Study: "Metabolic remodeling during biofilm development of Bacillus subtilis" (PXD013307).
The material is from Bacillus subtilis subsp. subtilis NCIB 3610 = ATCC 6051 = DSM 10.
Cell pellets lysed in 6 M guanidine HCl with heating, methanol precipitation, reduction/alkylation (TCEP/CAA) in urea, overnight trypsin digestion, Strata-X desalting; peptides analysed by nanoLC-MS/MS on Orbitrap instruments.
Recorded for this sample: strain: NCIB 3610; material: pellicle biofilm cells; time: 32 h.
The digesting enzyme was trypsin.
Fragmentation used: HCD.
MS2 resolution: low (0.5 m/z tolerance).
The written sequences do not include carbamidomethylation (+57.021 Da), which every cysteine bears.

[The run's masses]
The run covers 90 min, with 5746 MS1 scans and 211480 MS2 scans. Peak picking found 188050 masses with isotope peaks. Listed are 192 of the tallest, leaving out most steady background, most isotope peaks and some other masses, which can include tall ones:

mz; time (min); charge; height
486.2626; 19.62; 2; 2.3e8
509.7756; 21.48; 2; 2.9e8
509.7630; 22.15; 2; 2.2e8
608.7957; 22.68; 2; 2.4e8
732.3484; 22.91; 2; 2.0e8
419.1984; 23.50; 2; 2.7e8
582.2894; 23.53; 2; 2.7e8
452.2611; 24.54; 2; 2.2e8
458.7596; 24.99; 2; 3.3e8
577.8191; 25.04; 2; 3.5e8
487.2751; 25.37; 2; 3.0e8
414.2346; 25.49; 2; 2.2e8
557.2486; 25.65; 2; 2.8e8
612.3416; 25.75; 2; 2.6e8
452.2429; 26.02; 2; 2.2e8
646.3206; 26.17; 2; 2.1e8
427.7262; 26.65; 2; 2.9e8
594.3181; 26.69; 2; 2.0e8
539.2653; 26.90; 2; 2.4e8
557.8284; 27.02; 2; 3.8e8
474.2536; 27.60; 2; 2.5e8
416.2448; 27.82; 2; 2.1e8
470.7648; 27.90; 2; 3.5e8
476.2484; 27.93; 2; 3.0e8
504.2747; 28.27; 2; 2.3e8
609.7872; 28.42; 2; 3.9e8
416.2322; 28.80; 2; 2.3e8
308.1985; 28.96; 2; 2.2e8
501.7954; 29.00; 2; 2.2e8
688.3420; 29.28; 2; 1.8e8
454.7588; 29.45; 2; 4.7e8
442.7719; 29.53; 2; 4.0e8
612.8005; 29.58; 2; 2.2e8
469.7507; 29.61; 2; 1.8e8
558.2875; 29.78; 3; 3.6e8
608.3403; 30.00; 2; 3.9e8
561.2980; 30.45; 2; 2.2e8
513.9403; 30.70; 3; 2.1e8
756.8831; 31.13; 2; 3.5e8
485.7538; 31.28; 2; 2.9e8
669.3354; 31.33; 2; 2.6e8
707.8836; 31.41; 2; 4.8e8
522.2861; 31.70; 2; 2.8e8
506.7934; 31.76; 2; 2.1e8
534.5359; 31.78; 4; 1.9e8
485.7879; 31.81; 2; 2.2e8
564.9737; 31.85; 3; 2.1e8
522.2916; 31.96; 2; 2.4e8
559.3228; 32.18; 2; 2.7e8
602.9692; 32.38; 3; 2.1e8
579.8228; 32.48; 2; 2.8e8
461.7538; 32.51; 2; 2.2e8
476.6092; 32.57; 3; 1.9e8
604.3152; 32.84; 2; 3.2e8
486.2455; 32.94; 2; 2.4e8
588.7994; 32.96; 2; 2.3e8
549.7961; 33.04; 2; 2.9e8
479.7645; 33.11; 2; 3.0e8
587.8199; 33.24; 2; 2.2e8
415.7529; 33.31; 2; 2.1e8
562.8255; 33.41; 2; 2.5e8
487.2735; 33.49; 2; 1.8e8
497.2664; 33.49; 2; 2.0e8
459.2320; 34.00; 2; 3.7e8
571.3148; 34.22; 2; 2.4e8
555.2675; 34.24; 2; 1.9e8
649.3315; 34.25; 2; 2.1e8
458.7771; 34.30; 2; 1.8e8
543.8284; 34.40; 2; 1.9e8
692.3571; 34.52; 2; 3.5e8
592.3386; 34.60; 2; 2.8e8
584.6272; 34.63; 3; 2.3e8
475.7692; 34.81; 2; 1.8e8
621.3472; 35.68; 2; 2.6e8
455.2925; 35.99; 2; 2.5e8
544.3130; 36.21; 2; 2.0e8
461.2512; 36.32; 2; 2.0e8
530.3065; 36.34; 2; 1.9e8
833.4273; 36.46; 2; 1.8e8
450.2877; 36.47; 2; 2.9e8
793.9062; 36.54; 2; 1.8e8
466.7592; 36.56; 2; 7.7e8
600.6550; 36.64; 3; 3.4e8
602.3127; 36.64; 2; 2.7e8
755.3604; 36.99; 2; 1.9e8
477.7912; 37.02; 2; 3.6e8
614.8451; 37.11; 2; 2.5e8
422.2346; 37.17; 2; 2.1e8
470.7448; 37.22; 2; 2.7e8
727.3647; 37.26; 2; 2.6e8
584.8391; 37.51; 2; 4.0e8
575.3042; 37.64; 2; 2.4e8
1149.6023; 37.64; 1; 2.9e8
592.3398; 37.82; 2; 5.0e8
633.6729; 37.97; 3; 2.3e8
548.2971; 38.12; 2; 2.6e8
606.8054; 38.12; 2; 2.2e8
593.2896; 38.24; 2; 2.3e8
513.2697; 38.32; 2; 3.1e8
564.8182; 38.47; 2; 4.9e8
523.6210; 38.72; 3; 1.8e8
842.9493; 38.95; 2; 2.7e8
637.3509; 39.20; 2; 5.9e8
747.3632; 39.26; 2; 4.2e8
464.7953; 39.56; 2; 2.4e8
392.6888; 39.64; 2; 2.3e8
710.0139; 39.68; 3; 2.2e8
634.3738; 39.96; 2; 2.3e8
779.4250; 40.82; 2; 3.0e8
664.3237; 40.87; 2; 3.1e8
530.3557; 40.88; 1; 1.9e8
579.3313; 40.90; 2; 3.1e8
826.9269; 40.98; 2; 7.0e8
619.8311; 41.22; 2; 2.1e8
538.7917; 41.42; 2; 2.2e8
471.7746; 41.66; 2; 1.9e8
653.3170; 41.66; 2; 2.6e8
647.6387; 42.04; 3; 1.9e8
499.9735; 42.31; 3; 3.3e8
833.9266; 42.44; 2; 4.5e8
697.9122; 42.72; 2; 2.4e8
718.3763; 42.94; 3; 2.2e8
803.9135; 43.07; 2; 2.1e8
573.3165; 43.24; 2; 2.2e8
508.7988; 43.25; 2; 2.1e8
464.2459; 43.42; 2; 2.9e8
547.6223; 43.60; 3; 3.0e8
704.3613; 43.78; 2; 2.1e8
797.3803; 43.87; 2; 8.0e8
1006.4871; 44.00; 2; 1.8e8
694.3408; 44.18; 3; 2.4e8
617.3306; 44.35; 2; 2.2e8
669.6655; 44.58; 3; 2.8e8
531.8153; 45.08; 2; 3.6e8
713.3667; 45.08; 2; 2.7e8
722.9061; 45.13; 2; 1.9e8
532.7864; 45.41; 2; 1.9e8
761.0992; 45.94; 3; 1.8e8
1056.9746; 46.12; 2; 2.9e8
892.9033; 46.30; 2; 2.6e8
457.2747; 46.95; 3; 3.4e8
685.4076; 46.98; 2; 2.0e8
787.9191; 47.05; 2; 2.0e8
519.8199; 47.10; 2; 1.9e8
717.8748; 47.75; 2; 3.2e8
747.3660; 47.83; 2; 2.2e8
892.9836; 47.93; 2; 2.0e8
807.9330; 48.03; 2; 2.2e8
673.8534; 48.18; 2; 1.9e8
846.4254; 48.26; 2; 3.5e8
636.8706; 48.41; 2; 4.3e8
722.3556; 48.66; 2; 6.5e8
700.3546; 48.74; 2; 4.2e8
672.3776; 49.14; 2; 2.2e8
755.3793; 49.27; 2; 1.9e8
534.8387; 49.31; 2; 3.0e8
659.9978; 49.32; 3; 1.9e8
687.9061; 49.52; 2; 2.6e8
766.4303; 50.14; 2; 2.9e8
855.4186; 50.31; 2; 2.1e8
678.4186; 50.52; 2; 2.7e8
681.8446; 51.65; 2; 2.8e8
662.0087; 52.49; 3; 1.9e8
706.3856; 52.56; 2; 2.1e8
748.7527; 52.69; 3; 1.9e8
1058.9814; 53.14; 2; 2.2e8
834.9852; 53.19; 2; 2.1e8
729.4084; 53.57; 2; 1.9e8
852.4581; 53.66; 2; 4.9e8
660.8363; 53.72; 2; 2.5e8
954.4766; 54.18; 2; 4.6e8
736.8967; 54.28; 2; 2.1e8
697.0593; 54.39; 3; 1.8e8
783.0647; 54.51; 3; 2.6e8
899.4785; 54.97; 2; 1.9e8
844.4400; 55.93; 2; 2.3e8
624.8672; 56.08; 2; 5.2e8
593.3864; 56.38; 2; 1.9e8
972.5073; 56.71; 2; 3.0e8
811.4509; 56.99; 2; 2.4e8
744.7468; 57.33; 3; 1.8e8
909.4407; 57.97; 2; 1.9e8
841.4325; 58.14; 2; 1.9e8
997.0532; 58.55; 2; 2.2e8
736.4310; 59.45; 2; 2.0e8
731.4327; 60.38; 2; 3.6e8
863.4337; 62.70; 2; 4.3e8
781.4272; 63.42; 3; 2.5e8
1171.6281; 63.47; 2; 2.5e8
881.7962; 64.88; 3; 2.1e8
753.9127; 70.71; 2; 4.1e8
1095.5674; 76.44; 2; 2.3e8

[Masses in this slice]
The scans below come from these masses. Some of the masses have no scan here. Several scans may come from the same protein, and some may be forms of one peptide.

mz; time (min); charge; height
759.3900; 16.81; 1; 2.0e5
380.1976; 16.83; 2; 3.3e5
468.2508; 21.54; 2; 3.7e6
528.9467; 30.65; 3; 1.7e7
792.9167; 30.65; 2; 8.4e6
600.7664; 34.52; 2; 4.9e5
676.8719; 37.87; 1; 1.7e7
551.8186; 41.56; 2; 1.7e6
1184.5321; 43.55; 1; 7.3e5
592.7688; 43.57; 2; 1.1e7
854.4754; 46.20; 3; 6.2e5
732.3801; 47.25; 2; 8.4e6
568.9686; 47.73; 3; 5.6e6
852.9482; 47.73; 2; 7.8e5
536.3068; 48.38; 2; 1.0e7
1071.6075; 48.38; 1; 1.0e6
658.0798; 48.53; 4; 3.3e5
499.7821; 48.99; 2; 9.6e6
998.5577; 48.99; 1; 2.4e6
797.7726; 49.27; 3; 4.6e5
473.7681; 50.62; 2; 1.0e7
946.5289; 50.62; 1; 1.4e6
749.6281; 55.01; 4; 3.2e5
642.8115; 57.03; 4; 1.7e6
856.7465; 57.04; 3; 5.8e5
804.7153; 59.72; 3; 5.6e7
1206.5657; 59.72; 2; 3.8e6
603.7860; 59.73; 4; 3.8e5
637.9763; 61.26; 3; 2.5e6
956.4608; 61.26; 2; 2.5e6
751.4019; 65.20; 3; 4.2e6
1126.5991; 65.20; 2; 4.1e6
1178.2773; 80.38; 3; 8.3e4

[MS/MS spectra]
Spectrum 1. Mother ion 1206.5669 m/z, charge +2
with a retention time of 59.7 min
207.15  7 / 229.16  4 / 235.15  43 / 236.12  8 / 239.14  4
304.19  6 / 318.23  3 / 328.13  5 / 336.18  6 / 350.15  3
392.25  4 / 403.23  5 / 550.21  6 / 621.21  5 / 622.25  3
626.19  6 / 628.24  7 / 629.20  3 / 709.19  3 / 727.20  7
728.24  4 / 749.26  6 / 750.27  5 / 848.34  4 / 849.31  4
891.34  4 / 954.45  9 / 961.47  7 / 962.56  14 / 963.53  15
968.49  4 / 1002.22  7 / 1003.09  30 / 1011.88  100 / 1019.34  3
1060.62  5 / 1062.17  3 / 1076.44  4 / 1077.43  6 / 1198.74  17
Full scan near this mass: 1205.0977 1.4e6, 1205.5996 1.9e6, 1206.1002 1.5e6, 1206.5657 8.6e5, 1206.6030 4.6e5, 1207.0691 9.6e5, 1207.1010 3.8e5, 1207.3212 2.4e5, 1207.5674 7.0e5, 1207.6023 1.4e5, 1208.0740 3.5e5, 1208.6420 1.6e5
Interpreted peaks:
* 304.19 = y(2)
* 403.23 = y(3)
* 550.21 = y(4)
* 621.21 = y(5)
* 749.26 = y(6)
* 848.34 = y(7)
* 961.47 = y(8)
* 962.56 = y(16)^2+
* 392.25 = b(3)
* 626.19 = b(5)
* 727.20 = b(6)
* 1019.34 = b(8)
* 709.19 = b(6)-H2O
Ranking:
1. IYDPHTYEGMEDLVQAFVER | 99%

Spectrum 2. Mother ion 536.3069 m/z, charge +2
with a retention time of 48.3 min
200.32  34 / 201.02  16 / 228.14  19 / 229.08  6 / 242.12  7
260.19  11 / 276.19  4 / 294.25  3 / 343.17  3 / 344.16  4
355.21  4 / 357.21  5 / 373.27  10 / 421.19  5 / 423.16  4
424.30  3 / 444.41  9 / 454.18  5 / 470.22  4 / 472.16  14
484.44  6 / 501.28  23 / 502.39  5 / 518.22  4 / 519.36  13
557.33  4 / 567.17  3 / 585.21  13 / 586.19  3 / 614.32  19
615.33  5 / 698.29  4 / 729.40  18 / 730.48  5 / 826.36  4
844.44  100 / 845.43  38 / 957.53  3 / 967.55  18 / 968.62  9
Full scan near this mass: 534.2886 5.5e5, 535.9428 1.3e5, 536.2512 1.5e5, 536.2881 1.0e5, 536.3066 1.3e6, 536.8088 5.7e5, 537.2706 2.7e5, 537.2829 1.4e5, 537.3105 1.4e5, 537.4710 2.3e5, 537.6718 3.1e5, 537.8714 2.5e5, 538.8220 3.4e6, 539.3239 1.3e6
Interpreted peaks:
* 260.19 = y(2)
* 373.27 = y(3)
* 444.41 = y(4)
* 501.28 = y(5)
* 614.32 = y(6)
* 729.40 = y(7)
* 844.44 = y(8)
* 957.53 = y(9)
* 228.14 = b(2)
* 343.17 = b(3)
* 242.12 = y(2)-H2O
* 355.21 = y(3)-H2O
* 826.36 = y(8)-H2O
* 200.32 = a(2)
* 502.39 = y(5) isotope
* 615.33 = y(6) isotope
* 730.48 = y(7) isotope
* 845.43 = y(8) isotope
Ranking:
1. NIDDLGALLK | 99%

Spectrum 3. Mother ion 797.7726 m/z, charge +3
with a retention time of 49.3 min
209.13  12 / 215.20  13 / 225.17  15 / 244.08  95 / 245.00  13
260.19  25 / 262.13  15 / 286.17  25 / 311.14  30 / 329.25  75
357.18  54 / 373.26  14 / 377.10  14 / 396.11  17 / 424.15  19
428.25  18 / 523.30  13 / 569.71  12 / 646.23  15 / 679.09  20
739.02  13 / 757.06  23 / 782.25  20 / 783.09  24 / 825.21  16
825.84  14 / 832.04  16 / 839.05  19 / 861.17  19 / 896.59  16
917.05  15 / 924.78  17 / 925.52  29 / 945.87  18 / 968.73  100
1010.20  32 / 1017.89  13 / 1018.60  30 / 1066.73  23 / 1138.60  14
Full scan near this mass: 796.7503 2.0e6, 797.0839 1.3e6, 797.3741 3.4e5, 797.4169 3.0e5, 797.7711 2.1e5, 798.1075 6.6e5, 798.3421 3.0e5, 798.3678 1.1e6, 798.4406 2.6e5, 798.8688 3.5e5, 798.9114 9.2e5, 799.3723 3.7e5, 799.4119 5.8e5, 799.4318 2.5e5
Interpreted peaks:
* 260.19 = y(2)
* 373.26 = y(3)
* 757.06 = y(14)^2+
* 825.84 = y(15)^2+
* 861.17 = y(16)^2+
* 896.59 = y(17)^2+
* 968.73 = y(19)^2+
* 646.23 = y(19)^3+
* 1017.89 = y(20)^2+
* 679.09 = y(20)^3+
* 244.08 = b(3)
* 357.18 = b(4)
* 945.87 = b(20)^2+
* 1010.20 = b(21)^2+
* 1066.73 = b(22)^2+
* 329.25 = a(4)
* 428.25 = a(5)
* 1138.60 = b(13) or y(10)
Ranking:
1. ADGLVSGAAHSTADTVRPALQIIK | 99%

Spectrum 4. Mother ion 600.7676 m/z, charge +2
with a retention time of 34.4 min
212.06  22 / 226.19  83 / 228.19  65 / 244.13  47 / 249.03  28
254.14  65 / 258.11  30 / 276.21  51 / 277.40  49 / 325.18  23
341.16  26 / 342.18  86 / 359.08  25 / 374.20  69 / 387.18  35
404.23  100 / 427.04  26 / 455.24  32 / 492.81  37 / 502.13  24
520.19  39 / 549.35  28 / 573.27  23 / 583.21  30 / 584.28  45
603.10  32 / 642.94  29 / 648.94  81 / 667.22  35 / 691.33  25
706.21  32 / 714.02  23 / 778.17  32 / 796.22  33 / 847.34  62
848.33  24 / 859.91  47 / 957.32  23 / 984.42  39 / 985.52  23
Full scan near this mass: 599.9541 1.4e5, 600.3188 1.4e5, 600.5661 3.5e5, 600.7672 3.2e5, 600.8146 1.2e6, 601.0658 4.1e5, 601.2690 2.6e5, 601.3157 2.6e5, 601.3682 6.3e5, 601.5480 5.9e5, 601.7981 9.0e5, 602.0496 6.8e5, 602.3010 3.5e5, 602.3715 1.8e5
Interpreted peaks:
* 244.13 = y(2)
* 520.19 = y(4)
* 667.22 = y(5)
* 796.22 = y(6)
* 258.11 = b(3)
* 957.32 = b(8)
* 226.19 = y(2)-H2O
* 502.13 = y(4)-H2O
* 325.18 = y(5)-H2O^2+
* 387.18 = b(4)-H2O
Ranking:
1. EAGFEFEM(ox)PK | 99%

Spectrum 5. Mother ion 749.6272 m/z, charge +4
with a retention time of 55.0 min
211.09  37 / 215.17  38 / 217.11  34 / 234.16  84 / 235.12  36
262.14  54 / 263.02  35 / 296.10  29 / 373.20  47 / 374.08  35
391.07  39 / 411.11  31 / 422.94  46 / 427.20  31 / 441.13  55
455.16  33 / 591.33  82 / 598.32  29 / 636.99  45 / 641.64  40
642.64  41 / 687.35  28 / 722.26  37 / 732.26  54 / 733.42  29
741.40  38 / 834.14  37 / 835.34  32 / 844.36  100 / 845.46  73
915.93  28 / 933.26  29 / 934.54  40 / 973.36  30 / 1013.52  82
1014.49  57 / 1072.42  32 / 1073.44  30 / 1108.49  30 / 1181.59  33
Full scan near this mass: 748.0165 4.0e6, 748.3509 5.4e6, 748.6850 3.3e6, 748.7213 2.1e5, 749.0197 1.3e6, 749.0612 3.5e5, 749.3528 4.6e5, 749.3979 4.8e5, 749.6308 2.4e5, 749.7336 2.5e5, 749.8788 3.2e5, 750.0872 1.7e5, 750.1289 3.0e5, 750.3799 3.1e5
Interpreted peaks:
* 844.36 = y(7)
* 973.36 = y(8)
* 1072.42 = y(9)
* 591.33 = b(5)
* 296.10 = b(5)^2+
* 834.14 = b(7)
* 933.26 = b(8)
* 598.32 = b(10)^2+
Ranking:
1. KEFGEDQVFDFSLGNPIVEPPEAFKR | 90%

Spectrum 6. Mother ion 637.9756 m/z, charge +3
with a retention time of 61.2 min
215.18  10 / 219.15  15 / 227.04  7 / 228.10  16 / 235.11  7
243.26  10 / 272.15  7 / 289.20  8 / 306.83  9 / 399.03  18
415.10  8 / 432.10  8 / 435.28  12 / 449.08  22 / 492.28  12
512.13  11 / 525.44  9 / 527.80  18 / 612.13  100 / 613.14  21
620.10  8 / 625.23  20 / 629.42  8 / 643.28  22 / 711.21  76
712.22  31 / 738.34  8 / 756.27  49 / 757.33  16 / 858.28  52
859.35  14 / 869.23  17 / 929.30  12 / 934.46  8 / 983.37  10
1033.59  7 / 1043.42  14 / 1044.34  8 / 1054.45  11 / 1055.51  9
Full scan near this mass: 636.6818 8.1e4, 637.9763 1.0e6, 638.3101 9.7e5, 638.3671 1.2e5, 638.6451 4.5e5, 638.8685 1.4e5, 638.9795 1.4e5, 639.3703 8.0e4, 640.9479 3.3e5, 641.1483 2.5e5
Interpreted peaks:
* 289.20 = y(2)
* 449.08 = y(3)
* 612.13 = y(4)
* 711.21 = y(5)
* 858.28 = y(6)
* 929.30 = y(7)
* 1043.42 = y(8)
* 415.10 = b(4)
* 643.28 = b(6)
* 756.27 = b(7)
* 435.28 = b(8)^2+
* 983.37 = b(9)
* 492.28 = b(9)^2+
* 1054.45 = b(10)
* 527.80 = b(10)^2+
* 272.15 = y(2)-NH3
* 432.10 = y(3)-NH3
* 512.13 = b(5)-H2O
* 625.23 = b(6)-H2O
* 738.34 = b(7)-H2O
* 869.23 = b(15)^2+ or b(8)
* 613.14 = y(4) isotope
* 712.22 = y(5) isotope
* 757.33 = b(7) isotope
* 859.35 = y(6) isotope
* 1044.34 = y(8) isotope
* 1055.51 = b(10) isotope
Ranking:
1. MPDADLLINAFVYCNR | 99%

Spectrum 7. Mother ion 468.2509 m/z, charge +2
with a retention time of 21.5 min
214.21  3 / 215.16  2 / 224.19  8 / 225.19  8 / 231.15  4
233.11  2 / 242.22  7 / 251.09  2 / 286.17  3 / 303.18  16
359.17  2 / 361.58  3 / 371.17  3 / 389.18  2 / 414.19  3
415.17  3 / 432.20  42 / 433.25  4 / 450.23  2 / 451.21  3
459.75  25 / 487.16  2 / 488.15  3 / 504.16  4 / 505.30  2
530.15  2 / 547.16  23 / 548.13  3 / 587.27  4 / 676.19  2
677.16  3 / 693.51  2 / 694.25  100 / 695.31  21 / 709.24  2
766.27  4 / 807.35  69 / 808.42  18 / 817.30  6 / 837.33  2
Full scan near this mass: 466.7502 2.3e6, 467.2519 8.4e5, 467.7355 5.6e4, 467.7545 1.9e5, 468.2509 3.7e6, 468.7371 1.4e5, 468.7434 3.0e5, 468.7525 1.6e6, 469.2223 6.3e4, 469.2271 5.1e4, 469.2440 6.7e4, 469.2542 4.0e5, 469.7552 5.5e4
Interpreted peaks:
* 303.18 = y(3)
* 432.20 = y(4)
* 547.16 = y(5)
* 694.25 = y(6)
* 807.35 = y(7)
* 242.22 = b(2)
* 389.18 = b(3)
* 504.16 = b(4)
* 286.17 = y(3)-NH3
* 414.19 = y(4)-H2O
* 415.17 = y(4)-NH3
* 530.15 = y(5)-NH3
* 676.19 = y(6)-H2O
* 677.16 = y(6)-NH3
* 224.19 = b(2)-H2O
* 371.17 = b(3)-H2O
* 487.16 = b(4)-NH3
* 214.21 = a(2)
* 433.25 = y(4) isotope
* 548.13 = y(5) isotope
* 695.31 = y(6) isotope
* 808.42 = y(7) isotope
Ranking:
1. KLFDEGAR | 99%

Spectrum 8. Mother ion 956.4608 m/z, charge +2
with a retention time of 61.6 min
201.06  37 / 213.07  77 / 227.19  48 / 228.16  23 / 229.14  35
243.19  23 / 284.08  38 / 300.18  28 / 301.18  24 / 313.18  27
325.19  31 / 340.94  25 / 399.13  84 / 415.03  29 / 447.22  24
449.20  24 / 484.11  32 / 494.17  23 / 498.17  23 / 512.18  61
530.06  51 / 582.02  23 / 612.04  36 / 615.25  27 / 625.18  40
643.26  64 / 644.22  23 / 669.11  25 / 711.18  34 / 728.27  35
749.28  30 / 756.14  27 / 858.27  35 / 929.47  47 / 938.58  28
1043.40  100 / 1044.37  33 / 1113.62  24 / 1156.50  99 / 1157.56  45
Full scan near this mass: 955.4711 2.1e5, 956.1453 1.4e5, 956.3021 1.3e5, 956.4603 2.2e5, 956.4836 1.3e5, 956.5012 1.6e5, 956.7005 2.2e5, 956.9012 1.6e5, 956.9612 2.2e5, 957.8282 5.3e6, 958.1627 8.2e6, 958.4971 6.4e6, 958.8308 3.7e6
Same neutral mass as scan 6, at another charge and at about the same time. Recurring here: scan 6's b(6), b(7), y(3), y(4), y(5), y(6), y(7) and y(8).
Interpreted peaks:
* 449.20 = y(3)
* 612.04 = y(4)
* 711.18 = y(5)
* 858.27 = y(6)
* 929.47 = y(7)
* 1043.40 = y(8)
* 1156.50 = y(9)
* 749.28 = y(12)^2+
* 229.14 = b(2)
* 415.03 = b(4)
* 530.06 = b(5)
* 643.26 = b(6)
* 756.14 = b(7)
* 512.18 = b(5)-H2O
* 625.18 = b(6)-H2O
* 201.06 = a(2)
* 615.25 = a(6)
* 728.27 = a(7)
* 644.22 = b(6) isotope
* 1044.37 = y(8) isotope
* 1157.56 = y(9) isotope
Ranking:
1. MPDADLLINAFVYCNR | 99%

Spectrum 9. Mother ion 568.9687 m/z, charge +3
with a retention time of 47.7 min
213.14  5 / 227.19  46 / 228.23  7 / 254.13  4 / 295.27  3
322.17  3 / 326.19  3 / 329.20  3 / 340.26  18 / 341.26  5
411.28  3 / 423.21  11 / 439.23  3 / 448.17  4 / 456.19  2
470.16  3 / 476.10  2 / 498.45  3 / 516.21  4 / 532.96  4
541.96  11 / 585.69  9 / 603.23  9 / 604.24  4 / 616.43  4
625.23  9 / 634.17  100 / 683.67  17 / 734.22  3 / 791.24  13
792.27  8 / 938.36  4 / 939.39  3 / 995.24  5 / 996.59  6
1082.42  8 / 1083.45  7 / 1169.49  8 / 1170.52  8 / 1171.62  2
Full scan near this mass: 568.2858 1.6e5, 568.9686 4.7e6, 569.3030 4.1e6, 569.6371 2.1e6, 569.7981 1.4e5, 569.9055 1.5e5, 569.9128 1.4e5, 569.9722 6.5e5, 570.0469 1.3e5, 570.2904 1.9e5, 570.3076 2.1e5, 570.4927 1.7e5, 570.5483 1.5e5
Interpreted peaks:
* 516.21 = y(4)
* 603.23 = y(5)
* 734.22 = y(6)
* 791.24 = y(7)
* 938.36 = y(8)
* 470.16 = y(8)^2+
* 995.24 = y(9)
* 498.45 = y(9)^2+
* 1082.42 = y(10)
* 541.96 = y(10)^2+
* 1169.49 = y(11)
* 585.69 = y(11)^2+
* 634.17 = y(12)^2+
* 423.21 = y(12)^3+
* 227.19 = b(2)
* 340.26 = b(3)
* 439.23 = b(4)
* 411.28 = a(4)
* 625.23 = y(12)-NH3^2+ or y(12)-H2O^2+
* 683.67 = y(13)^2+ or b(14)-H2O^2+
* 604.24 = y(5) isotope
* 792.27 = y(7) isotope
* 939.39 = y(8) isotope
Ranking:
1. LLIVPSSGFGMSGHFR | 99%

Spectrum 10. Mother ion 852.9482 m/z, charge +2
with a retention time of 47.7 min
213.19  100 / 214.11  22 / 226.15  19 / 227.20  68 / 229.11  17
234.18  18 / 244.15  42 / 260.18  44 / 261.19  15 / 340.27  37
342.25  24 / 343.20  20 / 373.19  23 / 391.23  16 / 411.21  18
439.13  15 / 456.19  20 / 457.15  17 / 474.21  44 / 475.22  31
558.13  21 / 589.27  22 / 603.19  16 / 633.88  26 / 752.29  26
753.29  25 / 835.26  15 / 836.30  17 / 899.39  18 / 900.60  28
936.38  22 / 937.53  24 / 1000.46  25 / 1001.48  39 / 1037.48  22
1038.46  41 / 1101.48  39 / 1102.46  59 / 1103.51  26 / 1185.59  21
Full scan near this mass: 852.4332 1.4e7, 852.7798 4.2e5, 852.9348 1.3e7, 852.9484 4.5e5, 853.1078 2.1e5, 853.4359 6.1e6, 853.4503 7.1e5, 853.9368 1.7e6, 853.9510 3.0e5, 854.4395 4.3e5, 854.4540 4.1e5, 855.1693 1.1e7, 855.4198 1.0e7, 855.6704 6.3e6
Same neutral mass as scan 9, at another charge and at about the same time. Recurring here: scan 9's b(2), b(3), b(4), y(5) and y(12)^2+.
Interpreted peaks:
* 603.19 = y(5)
* 633.88 = y(12)^2+
* 227.20 = b(2)
* 340.27 = b(3)
* 439.13 = b(4)
* 1102.46 = b(11)
* 411.21 = a(4)
* 1103.51 = b(11) isotope
Ranking:
1. LLIVPSSGFGMSGHFR | 90%

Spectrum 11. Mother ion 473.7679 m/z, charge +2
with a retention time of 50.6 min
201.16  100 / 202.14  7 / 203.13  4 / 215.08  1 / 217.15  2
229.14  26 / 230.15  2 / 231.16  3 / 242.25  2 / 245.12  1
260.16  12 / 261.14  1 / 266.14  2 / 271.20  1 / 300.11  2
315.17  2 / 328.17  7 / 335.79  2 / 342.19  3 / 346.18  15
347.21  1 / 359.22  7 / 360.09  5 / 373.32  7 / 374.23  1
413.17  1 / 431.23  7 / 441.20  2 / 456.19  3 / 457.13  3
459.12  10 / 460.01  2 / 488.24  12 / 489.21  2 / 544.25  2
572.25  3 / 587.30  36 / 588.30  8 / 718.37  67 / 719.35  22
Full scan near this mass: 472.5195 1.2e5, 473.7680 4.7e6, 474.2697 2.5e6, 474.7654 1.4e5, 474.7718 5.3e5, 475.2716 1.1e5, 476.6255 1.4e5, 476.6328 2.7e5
Interpreted peaks:
* 260.16 = y(2)
* 373.32 = y(3)
* 488.24 = y(4)
* 587.30 = y(5)
* 718.37 = y(6)
* 229.14 = b(2)
* 459.12 = b(4)
* 342.19 = b(3)-H2O
* 441.20 = b(4)-H2O
* 201.16 = a(2)
* 431.23 = a(4)
* 374.23 = y(3) isotope
* 460.01 = b(4) isotope
* 489.21 = y(4) isotope
* 588.30 = y(5) isotope
* 719.35 = y(6) isotope
Ranking:
1. DLMVDILK | 99%

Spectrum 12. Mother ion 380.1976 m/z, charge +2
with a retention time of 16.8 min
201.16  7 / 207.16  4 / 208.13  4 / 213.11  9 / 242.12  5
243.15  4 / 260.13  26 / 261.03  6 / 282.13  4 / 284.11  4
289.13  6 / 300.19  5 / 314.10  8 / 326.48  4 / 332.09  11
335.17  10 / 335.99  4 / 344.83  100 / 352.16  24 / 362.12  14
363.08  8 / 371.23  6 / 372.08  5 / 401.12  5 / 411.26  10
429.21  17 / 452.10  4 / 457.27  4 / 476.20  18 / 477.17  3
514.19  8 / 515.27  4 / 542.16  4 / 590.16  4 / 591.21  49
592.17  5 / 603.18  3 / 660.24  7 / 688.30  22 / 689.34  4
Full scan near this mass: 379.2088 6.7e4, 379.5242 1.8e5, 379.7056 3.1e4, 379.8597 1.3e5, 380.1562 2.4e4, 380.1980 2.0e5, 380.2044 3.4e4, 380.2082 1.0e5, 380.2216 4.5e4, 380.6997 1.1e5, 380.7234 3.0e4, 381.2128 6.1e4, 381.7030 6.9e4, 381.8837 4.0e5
Interpreted peaks:
* 260.13 = y(2)
* 476.20 = y(4)
* 591.21 = y(5)
* 688.30 = y(6)
* 344.83 = y(6)^2+
* 284.11 = b(3)
* 242.12 = y(2)-H2O
* 477.17 = y(4) isotope
* 592.17 = y(5) isotope
* 689.34 = y(6) isotope
Ranking:
1. APDSEIK | 99%

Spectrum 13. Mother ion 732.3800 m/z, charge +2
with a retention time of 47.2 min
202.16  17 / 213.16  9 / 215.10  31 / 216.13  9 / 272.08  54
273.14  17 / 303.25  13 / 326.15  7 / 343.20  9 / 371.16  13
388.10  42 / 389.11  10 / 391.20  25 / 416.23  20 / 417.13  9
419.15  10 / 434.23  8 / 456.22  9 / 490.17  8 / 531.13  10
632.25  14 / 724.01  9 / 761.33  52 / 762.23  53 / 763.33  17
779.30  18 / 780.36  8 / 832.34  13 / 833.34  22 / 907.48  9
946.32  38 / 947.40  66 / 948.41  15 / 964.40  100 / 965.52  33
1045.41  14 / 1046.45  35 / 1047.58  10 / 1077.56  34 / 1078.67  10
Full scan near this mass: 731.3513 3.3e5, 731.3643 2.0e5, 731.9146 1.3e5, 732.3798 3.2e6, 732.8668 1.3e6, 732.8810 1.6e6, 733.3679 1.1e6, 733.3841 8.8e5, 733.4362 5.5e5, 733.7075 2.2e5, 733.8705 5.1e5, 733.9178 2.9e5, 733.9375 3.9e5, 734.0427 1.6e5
Interpreted peaks:
* 303.25 = y(2)
* 434.23 = y(3)
* 761.33 = y(6)
* 832.34 = y(7)
* 946.32 = y(8)
* 1045.41 = y(9)
* 215.10 = b(2)
* 272.08 = b(3)
* 419.15 = b(4)
* 632.25 = b(6)
* 416.23 = y(3)-H2O
* 391.20 = a(4)
* 490.17 = a(5)
Ranking:
1. TLGFVNAPVMMQR | 99%

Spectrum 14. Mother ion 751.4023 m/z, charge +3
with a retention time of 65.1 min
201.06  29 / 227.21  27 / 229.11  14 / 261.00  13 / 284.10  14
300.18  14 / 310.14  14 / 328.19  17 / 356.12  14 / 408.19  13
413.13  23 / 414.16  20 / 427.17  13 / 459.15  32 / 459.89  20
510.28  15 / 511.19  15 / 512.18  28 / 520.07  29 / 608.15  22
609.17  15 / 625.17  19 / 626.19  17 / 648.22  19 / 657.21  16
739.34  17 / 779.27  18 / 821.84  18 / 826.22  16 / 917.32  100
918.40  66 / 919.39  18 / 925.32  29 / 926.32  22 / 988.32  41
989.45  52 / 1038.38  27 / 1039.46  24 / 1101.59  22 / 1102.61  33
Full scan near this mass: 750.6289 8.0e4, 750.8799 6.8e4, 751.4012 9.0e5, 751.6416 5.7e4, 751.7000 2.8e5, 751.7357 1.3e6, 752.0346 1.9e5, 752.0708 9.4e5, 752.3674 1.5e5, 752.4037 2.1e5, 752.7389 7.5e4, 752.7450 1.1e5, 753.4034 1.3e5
Interpreted peaks:
* 310.14 = y(2)
* 510.28 = y(4)
* 657.21 = y(5)
* 917.32 = y(7)
* 459.15 = y(7)^2+
* 988.32 = y(8)
* 1101.59 = y(9)
* 608.15 = y(10)^2+
* 201.06 = b(2)
* 300.18 = b(3)
* 826.22 = b(8)
* 925.32 = b(9)
* 1038.38 = b(10)
* 918.40 = y(7) isotope
Ranking:
1. SIVNPGEEVIILAPYFAEYK | 99%

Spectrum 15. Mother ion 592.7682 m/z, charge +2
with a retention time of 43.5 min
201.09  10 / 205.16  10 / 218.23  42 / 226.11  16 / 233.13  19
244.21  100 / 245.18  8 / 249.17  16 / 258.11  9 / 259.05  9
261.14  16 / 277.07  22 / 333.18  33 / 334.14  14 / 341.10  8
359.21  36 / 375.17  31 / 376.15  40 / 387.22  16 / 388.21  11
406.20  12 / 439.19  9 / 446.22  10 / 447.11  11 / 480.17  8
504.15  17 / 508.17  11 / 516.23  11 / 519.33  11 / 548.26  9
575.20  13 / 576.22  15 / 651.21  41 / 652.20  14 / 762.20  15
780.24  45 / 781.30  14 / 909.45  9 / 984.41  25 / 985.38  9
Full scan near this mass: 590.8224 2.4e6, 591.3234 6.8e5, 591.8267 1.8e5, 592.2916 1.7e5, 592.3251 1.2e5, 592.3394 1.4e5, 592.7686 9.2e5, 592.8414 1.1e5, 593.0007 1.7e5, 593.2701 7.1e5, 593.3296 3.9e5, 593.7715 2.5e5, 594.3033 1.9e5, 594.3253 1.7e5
Relative to scan 4, this peptide measures about 16.00 Da lighter. Shared peaks include scan 4's b(3) and y(2). Moved by the same mass: that scan's y(4) to 504.15, y(5) to 651.21, y(6) to 780.24.
Interpreted peaks:
* 244.21 = y(2)
* 375.17 = y(3)
* 504.15 = y(4)
* 651.21 = y(5)
* 780.24 = y(6)
* 984.41 = y(8)
* 201.09 = b(2)
* 258.11 = b(3)
* 226.11 = y(2)-H2O
* 516.23 = b(5)-H2O
* 652.20 = y(5) isotope
* 781.30 = y(6) isotope
* 985.38 = y(8) isotope
Ranking:
1. EAGFEFEMPK | 99%

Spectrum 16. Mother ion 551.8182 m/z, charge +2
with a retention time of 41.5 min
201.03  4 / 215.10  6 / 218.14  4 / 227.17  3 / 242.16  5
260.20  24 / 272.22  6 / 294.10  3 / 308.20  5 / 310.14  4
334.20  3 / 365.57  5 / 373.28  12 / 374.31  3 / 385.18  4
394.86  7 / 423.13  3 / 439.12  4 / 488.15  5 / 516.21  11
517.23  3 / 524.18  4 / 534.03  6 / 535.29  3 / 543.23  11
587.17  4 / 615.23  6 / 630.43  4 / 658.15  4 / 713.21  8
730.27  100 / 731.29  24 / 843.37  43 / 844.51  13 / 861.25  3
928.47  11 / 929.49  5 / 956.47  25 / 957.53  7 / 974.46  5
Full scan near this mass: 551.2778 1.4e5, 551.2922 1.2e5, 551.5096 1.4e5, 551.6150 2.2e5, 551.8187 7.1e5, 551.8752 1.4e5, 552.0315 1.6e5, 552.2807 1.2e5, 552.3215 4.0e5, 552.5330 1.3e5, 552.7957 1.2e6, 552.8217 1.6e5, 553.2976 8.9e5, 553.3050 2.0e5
Against scan 11, the neutral mass is about 156.10 Da heavier. Recurring here: that scan's y(2) and y(3). Moved by the same mass: that scan's b(2) to 385.18 (b(3) here), b(4) to 615.23 (b(5) here).
Interpreted peaks:
* 260.20 = y(2)
* 373.28 = y(3)
* 294.10 = y(5)^2+
* 272.22 = b(2)
* 385.18 = b(3)
* 516.21 = b(4)
* 615.23 = b(5)
* 730.27 = b(6)
* 843.37 = b(7)
* 956.47 = b(8)
* 242.16 = y(2)-H2O
* 713.21 = b(6)-NH3
* 928.47 = y(8)-H2O or a(8)
* 374.31 = y(3) isotope
* 517.23 = b(4) isotope
* 731.29 = b(6) isotope
* 844.51 = b(7) isotope
* 957.53 = b(8) isotope
Ranking:
1. RDLMVDILK | 99%

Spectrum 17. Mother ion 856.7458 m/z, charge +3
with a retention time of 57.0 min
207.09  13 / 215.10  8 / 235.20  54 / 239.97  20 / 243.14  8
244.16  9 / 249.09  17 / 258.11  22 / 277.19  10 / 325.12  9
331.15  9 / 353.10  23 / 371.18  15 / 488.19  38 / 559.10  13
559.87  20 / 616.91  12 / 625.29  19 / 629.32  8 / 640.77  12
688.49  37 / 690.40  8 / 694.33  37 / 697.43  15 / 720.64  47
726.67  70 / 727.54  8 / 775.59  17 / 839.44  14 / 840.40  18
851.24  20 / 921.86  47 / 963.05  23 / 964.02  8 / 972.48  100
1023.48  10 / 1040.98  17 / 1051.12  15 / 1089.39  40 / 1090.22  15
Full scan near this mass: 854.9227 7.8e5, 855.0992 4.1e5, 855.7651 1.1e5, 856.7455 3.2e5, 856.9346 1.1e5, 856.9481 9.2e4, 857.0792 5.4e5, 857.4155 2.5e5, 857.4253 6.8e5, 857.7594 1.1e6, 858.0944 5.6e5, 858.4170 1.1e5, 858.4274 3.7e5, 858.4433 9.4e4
Interpreted peaks:
* 331.15 = y(2)
* 616.91 = y(10)^2+
* 775.59 = y(13)^2+
* 840.40 = y(14)^2+
* 921.86 = y(15)^2+
* 1040.98 = y(17)^2+
* 694.33 = y(17)^3+
* 1089.39 = y(18)^2+
* 277.19 = b(2)
* 963.05 = y(16)-H2O^2+
* 249.09 = a(2)
* 559.10 = y(4) or y(9)^2+
* 726.67 = b(12)^2+ or y(18)^3+
Ranking:
1. IYDPHTYEGMEDLVQAFVERR | 99%

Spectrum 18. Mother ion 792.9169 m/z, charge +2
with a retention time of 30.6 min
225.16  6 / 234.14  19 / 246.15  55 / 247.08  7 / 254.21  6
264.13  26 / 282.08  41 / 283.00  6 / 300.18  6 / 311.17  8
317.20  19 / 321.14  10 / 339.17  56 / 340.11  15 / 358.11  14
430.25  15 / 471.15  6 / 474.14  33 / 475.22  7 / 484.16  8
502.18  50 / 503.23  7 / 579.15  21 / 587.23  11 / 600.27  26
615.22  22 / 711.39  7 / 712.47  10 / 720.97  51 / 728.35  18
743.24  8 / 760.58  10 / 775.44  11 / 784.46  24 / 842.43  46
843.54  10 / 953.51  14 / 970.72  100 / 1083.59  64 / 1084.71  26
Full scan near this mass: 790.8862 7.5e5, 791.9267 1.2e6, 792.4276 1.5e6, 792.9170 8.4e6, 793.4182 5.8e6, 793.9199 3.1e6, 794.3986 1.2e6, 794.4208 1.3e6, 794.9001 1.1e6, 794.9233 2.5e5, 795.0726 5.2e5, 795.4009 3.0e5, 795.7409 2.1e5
Interpreted peaks:
* 246.15 = y(2)
* 317.20 = y(3)
* 430.25 = y(4)
* 600.27 = y(6)
* 728.35 = y(7)
* 842.43 = y(8)
* 970.72 = y(9)
* 1083.59 = y(10)
* 720.97 = y(13)^2+
* 282.08 = b(3)
* 339.17 = b(4)
* 502.18 = b(5)
* 615.22 = b(6)
* 743.24 = b(7)
* 300.18 = y(3)-NH3
* 711.39 = y(7)-NH3
* 953.51 = y(9)-NH3
* 264.13 = b(3)-H2O
* 321.14 = b(4)-H2O
* 484.16 = b(5)-H2O
* 254.21 = a(3)
* 311.17 = a(4)
* 474.14 = a(5)
* 587.23 = a(6)
* 503.23 = b(5) isotope
* 843.54 = y(8) isotope
* 1084.71 = y(10) isotope
Ranking:
1. GSHGYIQNQGLLAAR | 99%

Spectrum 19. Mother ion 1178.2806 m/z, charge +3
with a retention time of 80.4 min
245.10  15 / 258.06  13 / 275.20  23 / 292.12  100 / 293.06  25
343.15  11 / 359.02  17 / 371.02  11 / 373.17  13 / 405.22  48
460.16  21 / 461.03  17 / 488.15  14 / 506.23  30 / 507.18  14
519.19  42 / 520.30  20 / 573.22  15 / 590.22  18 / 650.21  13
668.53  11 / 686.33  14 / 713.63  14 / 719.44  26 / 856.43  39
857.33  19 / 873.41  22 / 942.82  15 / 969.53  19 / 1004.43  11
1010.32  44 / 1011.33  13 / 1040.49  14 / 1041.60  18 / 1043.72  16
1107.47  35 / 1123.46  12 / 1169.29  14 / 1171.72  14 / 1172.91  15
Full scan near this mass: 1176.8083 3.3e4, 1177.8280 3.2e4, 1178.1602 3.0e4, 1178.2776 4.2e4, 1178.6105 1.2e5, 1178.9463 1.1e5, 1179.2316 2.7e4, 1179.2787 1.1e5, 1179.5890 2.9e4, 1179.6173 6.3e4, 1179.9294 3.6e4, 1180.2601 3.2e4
Interpreted peaks:
* 275.20 = y(2)
* 519.19 = y(4)
* 590.22 = y(5)
* 719.44 = y(6)
* 856.43 = y(7)
* 969.53 = y(8)
* 1040.49 = y(9)
* 1107.47 = y(20)^2+
* 1171.72 = y(21)^2+
* 1010.32 = y(27)^3+
* 1043.72 = y(28)^3+
* 292.12 = b(2)
* 405.22 = b(3)
* 506.23 = b(4)
* 1041.60 = b(18)^2+
* 258.06 = y(2)-NH3
* 573.22 = y(5)-NH3
* 488.15 = b(4)-H2O
* 507.18 = b(4) isotope
* 520.30 = y(4) isotope
* 857.33 = y(7) isotope
Ranking:
1. YQLTPM(ox)NTLIEGELSDLFAVIQAIHEAPFQK | 90%

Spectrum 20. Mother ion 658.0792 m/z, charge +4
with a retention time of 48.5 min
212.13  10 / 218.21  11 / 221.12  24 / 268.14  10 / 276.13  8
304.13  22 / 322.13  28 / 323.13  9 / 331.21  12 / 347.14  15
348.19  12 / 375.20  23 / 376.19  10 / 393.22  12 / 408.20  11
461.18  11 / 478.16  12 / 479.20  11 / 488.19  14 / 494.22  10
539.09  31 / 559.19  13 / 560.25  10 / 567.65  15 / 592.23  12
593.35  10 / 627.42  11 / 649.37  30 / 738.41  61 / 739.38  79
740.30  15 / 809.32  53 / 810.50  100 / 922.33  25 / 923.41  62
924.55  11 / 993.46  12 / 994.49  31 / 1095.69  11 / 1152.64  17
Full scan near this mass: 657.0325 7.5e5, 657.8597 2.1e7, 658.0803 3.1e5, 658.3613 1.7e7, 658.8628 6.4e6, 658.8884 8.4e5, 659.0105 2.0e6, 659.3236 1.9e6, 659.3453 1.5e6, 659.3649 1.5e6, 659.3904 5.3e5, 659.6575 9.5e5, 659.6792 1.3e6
Interpreted peaks: no ion series assigned
Ranking: unidentified

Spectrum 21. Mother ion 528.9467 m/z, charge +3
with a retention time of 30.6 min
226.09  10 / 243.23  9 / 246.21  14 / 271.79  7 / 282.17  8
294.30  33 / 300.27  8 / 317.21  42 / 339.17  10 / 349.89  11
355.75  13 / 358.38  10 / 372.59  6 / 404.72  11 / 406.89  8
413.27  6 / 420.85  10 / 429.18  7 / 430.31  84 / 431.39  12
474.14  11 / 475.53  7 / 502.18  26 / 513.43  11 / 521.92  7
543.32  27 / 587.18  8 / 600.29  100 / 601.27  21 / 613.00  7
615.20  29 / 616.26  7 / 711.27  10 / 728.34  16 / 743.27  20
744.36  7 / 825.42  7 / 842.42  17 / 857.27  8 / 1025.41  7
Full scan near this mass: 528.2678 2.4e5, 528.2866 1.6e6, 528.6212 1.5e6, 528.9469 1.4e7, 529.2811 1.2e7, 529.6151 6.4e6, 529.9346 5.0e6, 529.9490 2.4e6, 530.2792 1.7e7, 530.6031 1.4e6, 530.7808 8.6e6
Same neutral mass as scan 18, in a different charge state and at about the same time. The peaks in common include scan 18's b(6), b(7), y(2), y(3), y(4), y(6), y(7) and y(8).
Interpreted peaks:
* 246.21 = y(2)
* 317.21 = y(3)
* 430.31 = y(4)
* 543.32 = y(5)
* 600.29 = y(6)
* 728.34 = y(7)
* 842.42 = y(8)
* 282.17 = b(3)
* 339.17 = b(4)
* 502.18 = b(5)
* 615.20 = b(6)
* 743.27 = b(7)
* 372.59 = b(7)^2+
* 857.27 = b(8)
* 429.18 = b(8)^2+
* 521.92 = b(10)^2+
* 300.27 = y(3)-NH3
* 825.42 = y(8)-NH3
* 1025.41 = b(10)-NH3
* 474.14 = a(5)
* 587.18 = a(6)
* 431.39 = y(4) isotope
* 601.27 = y(6) isotope
* 616.26 = b(6) isotope
* 744.36 = b(7) isotope
Ranking:
1. GSHGYIQNQGLLAAR | 99%

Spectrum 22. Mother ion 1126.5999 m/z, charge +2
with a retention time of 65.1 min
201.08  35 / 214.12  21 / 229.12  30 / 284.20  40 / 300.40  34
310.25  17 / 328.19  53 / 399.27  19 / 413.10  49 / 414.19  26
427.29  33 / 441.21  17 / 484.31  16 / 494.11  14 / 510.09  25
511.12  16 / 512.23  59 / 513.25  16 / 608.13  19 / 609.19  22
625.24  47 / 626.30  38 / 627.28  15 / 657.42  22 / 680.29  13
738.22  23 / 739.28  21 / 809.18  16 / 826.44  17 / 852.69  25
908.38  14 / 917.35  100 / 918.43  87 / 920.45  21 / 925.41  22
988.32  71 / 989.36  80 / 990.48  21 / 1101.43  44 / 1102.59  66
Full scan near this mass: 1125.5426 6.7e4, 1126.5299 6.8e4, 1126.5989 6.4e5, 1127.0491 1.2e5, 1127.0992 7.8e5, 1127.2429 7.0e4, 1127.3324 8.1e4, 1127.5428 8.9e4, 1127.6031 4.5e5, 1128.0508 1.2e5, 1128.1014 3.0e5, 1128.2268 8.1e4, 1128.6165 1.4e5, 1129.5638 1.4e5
The same neutral mass as scan 14, in a different charge state and at about the same time. Shared peaks include scan 14's b(9), y(2), y(4), y(5), y(7), y(8), y(9) and y(10)^2+.
Interpreted peaks:
* 310.25 = y(2)
* 510.09 = y(4)
* 657.42 = y(5)
* 917.35 = y(7)
* 988.32 = y(8)
* 1101.43 = y(9)
* 608.13 = y(10)^2+
* 201.08 = b(2)
* 300.40 = b(3)
* 826.44 = b(8)
* 925.41 = b(9)
* 494.11 = b(5)-NH3
* 680.29 = b(7)-NH3
* 809.18 = b(8)-NH3
* 908.38 = b(9)-NH3
Ranking:
1. SIVNPGEEVIILAPYFAEYK | 99%

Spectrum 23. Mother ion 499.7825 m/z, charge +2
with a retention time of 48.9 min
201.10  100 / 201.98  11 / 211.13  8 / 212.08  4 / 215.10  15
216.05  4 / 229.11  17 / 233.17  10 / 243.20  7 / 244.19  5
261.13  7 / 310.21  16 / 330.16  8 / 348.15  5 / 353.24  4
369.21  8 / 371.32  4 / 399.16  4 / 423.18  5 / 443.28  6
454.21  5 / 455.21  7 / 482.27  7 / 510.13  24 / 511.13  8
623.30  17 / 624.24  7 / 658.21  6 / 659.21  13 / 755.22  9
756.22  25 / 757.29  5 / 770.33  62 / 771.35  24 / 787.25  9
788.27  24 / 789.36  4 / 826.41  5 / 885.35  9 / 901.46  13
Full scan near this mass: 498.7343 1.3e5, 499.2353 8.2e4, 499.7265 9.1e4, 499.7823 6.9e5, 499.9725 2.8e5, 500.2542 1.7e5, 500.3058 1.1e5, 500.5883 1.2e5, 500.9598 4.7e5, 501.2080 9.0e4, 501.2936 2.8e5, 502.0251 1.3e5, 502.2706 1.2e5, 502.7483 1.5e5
Interpreted peaks:
* 310.21 = y(2)
* 423.18 = y(3)
* 510.13 = y(4)
* 623.30 = y(5)
* 770.33 = y(6)
* 229.11 = b(2)
* 211.13 = b(2)-H2O
* 201.10 = a(2)
* 348.15 = a(3)
* 511.13 = y(4) isotope
* 624.24 = y(5) isotope
* 771.35 = y(6) isotope
Ranking:
1. DIFISLYK | 99%

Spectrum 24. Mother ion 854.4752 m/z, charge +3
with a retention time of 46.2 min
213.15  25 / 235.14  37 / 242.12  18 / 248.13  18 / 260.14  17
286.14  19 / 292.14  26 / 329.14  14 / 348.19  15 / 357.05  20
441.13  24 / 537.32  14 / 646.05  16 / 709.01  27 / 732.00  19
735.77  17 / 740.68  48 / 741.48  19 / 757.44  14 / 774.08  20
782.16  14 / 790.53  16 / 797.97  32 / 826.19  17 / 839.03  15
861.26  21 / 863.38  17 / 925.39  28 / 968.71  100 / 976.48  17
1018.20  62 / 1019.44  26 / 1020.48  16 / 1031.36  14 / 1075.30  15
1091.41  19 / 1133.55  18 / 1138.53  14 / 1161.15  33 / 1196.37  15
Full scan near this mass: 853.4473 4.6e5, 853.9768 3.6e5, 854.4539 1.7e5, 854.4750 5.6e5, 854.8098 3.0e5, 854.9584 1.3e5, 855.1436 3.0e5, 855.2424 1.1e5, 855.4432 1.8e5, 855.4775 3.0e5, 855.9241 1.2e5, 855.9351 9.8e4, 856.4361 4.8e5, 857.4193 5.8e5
Relative to scan 3, the neutral mass is about 170.11 Da heavier. Recurring here: that scan's y(2), y(16)^2+, y(19)^2+ and y(20)^2+. Shifted by that mass, divided by the ion's charge: that scan's y(20)^3+ to 735.77 (y(22)^3+ here).
Interpreted peaks:
* 260.14 = y(2)
* 1138.53 = y(10)
* 861.26 = y(16)^2+
* 925.39 = y(18)^2+
* 968.71 = y(19)^2+
* 1018.20 = y(20)^2+
* 735.77 = y(22)^3+
* 1196.37 = y(24)^2+
* 797.97 = y(24)^3+
* 242.12 = b(3)
* 357.05 = b(4)
* 329.14 = a(4)
* 646.05 = b(15)-H2O^2+ or y(19)^3+
Ranking:
1. GLADGLVSGAAHSTADTVRPALQIIK | 90%

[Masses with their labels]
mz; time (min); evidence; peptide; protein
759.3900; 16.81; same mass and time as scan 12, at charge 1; APDSEIK; pta
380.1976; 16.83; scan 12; APDSEIK; pta
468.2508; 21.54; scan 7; KLFDEGAR; yhdR
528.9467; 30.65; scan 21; GSHGYIQNQGLLAAR; yhdR
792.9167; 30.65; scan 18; GSHGYIQNQGLLAAR; yhdR
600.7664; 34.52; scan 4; EAGFEFEM(ox)PK; yhdR
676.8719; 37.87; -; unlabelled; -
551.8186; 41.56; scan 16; RDLMVDILK; yhdR
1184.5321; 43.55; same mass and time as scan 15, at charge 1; EAGFEFEMPK; yhdR
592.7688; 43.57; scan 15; EAGFEFEMPK; yhdR
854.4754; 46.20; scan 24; GLADGLVSGAAHSTADTVRPALQIIK; pta
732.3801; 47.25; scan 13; TLGFVNAPVMMQR; yhdR
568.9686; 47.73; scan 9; LLIVPSSGFGMSGHFR; yhdR
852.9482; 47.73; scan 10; LLIVPSSGFGMSGHFR; yhdR
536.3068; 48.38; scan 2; NIDDLGALLK; yhdR
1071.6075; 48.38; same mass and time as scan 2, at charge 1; NIDDLGALLK; yhdR
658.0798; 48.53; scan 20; unlabelled; -
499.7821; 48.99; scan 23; DIFISLYK; yhdR
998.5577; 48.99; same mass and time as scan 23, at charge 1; DIFISLYK; yhdR
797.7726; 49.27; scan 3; ADGLVSGAAHSTADTVRPALQIIK; pta
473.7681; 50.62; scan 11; DLMVDILK; yhdR
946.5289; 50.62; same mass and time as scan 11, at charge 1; DLMVDILK; yhdR
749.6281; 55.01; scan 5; KEFGEDQVFDFSLGNPIVEPPEAFKR; yhdR
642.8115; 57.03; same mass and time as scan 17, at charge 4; IYDPHTYEGMEDLVQAFVERR; pta
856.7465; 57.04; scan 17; IYDPHTYEGMEDLVQAFVERR; pta
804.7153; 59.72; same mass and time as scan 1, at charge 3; IYDPHTYEGMEDLVQAFVER; pta
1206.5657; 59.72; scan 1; IYDPHTYEGMEDLVQAFVER; pta
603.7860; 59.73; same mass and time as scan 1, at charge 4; IYDPHTYEGMEDLVQAFVER; pta
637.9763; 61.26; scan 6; MPDADLLINAFVYCNR; yhdR
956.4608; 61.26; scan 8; MPDADLLINAFVYCNR; yhdR
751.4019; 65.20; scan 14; SIVNPGEEVIILAPYFAEYK; yhdR
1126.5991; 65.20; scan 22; SIVNPGEEVIILAPYFAEYK; yhdR
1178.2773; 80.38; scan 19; YQLTPM(ox)NTLIEGELSDLFAVIQAIHEAPFQK; yqgV

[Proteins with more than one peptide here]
- Scans 1, 3, 12, 17 and 24: 5 peptides of Phosphate acetyltransferase (pta, P39646). These scans cover residues 69-89, 116-141 and 252-258 of its 323 residues.
- Scans 2, 4, 5, 6, 7, 8, 9, 10, 11, 13, 14, 15, 16, 18, 21, 22 and 23: 12 peptides of Putative aspartate aminotransferase YhdR (yhdR, O07587). These scans cover residues 22-29, 32-57, 66-80, 116-135, 189-198, 261-289, 308-326, 353-368 and 383-390 of its 393 residues.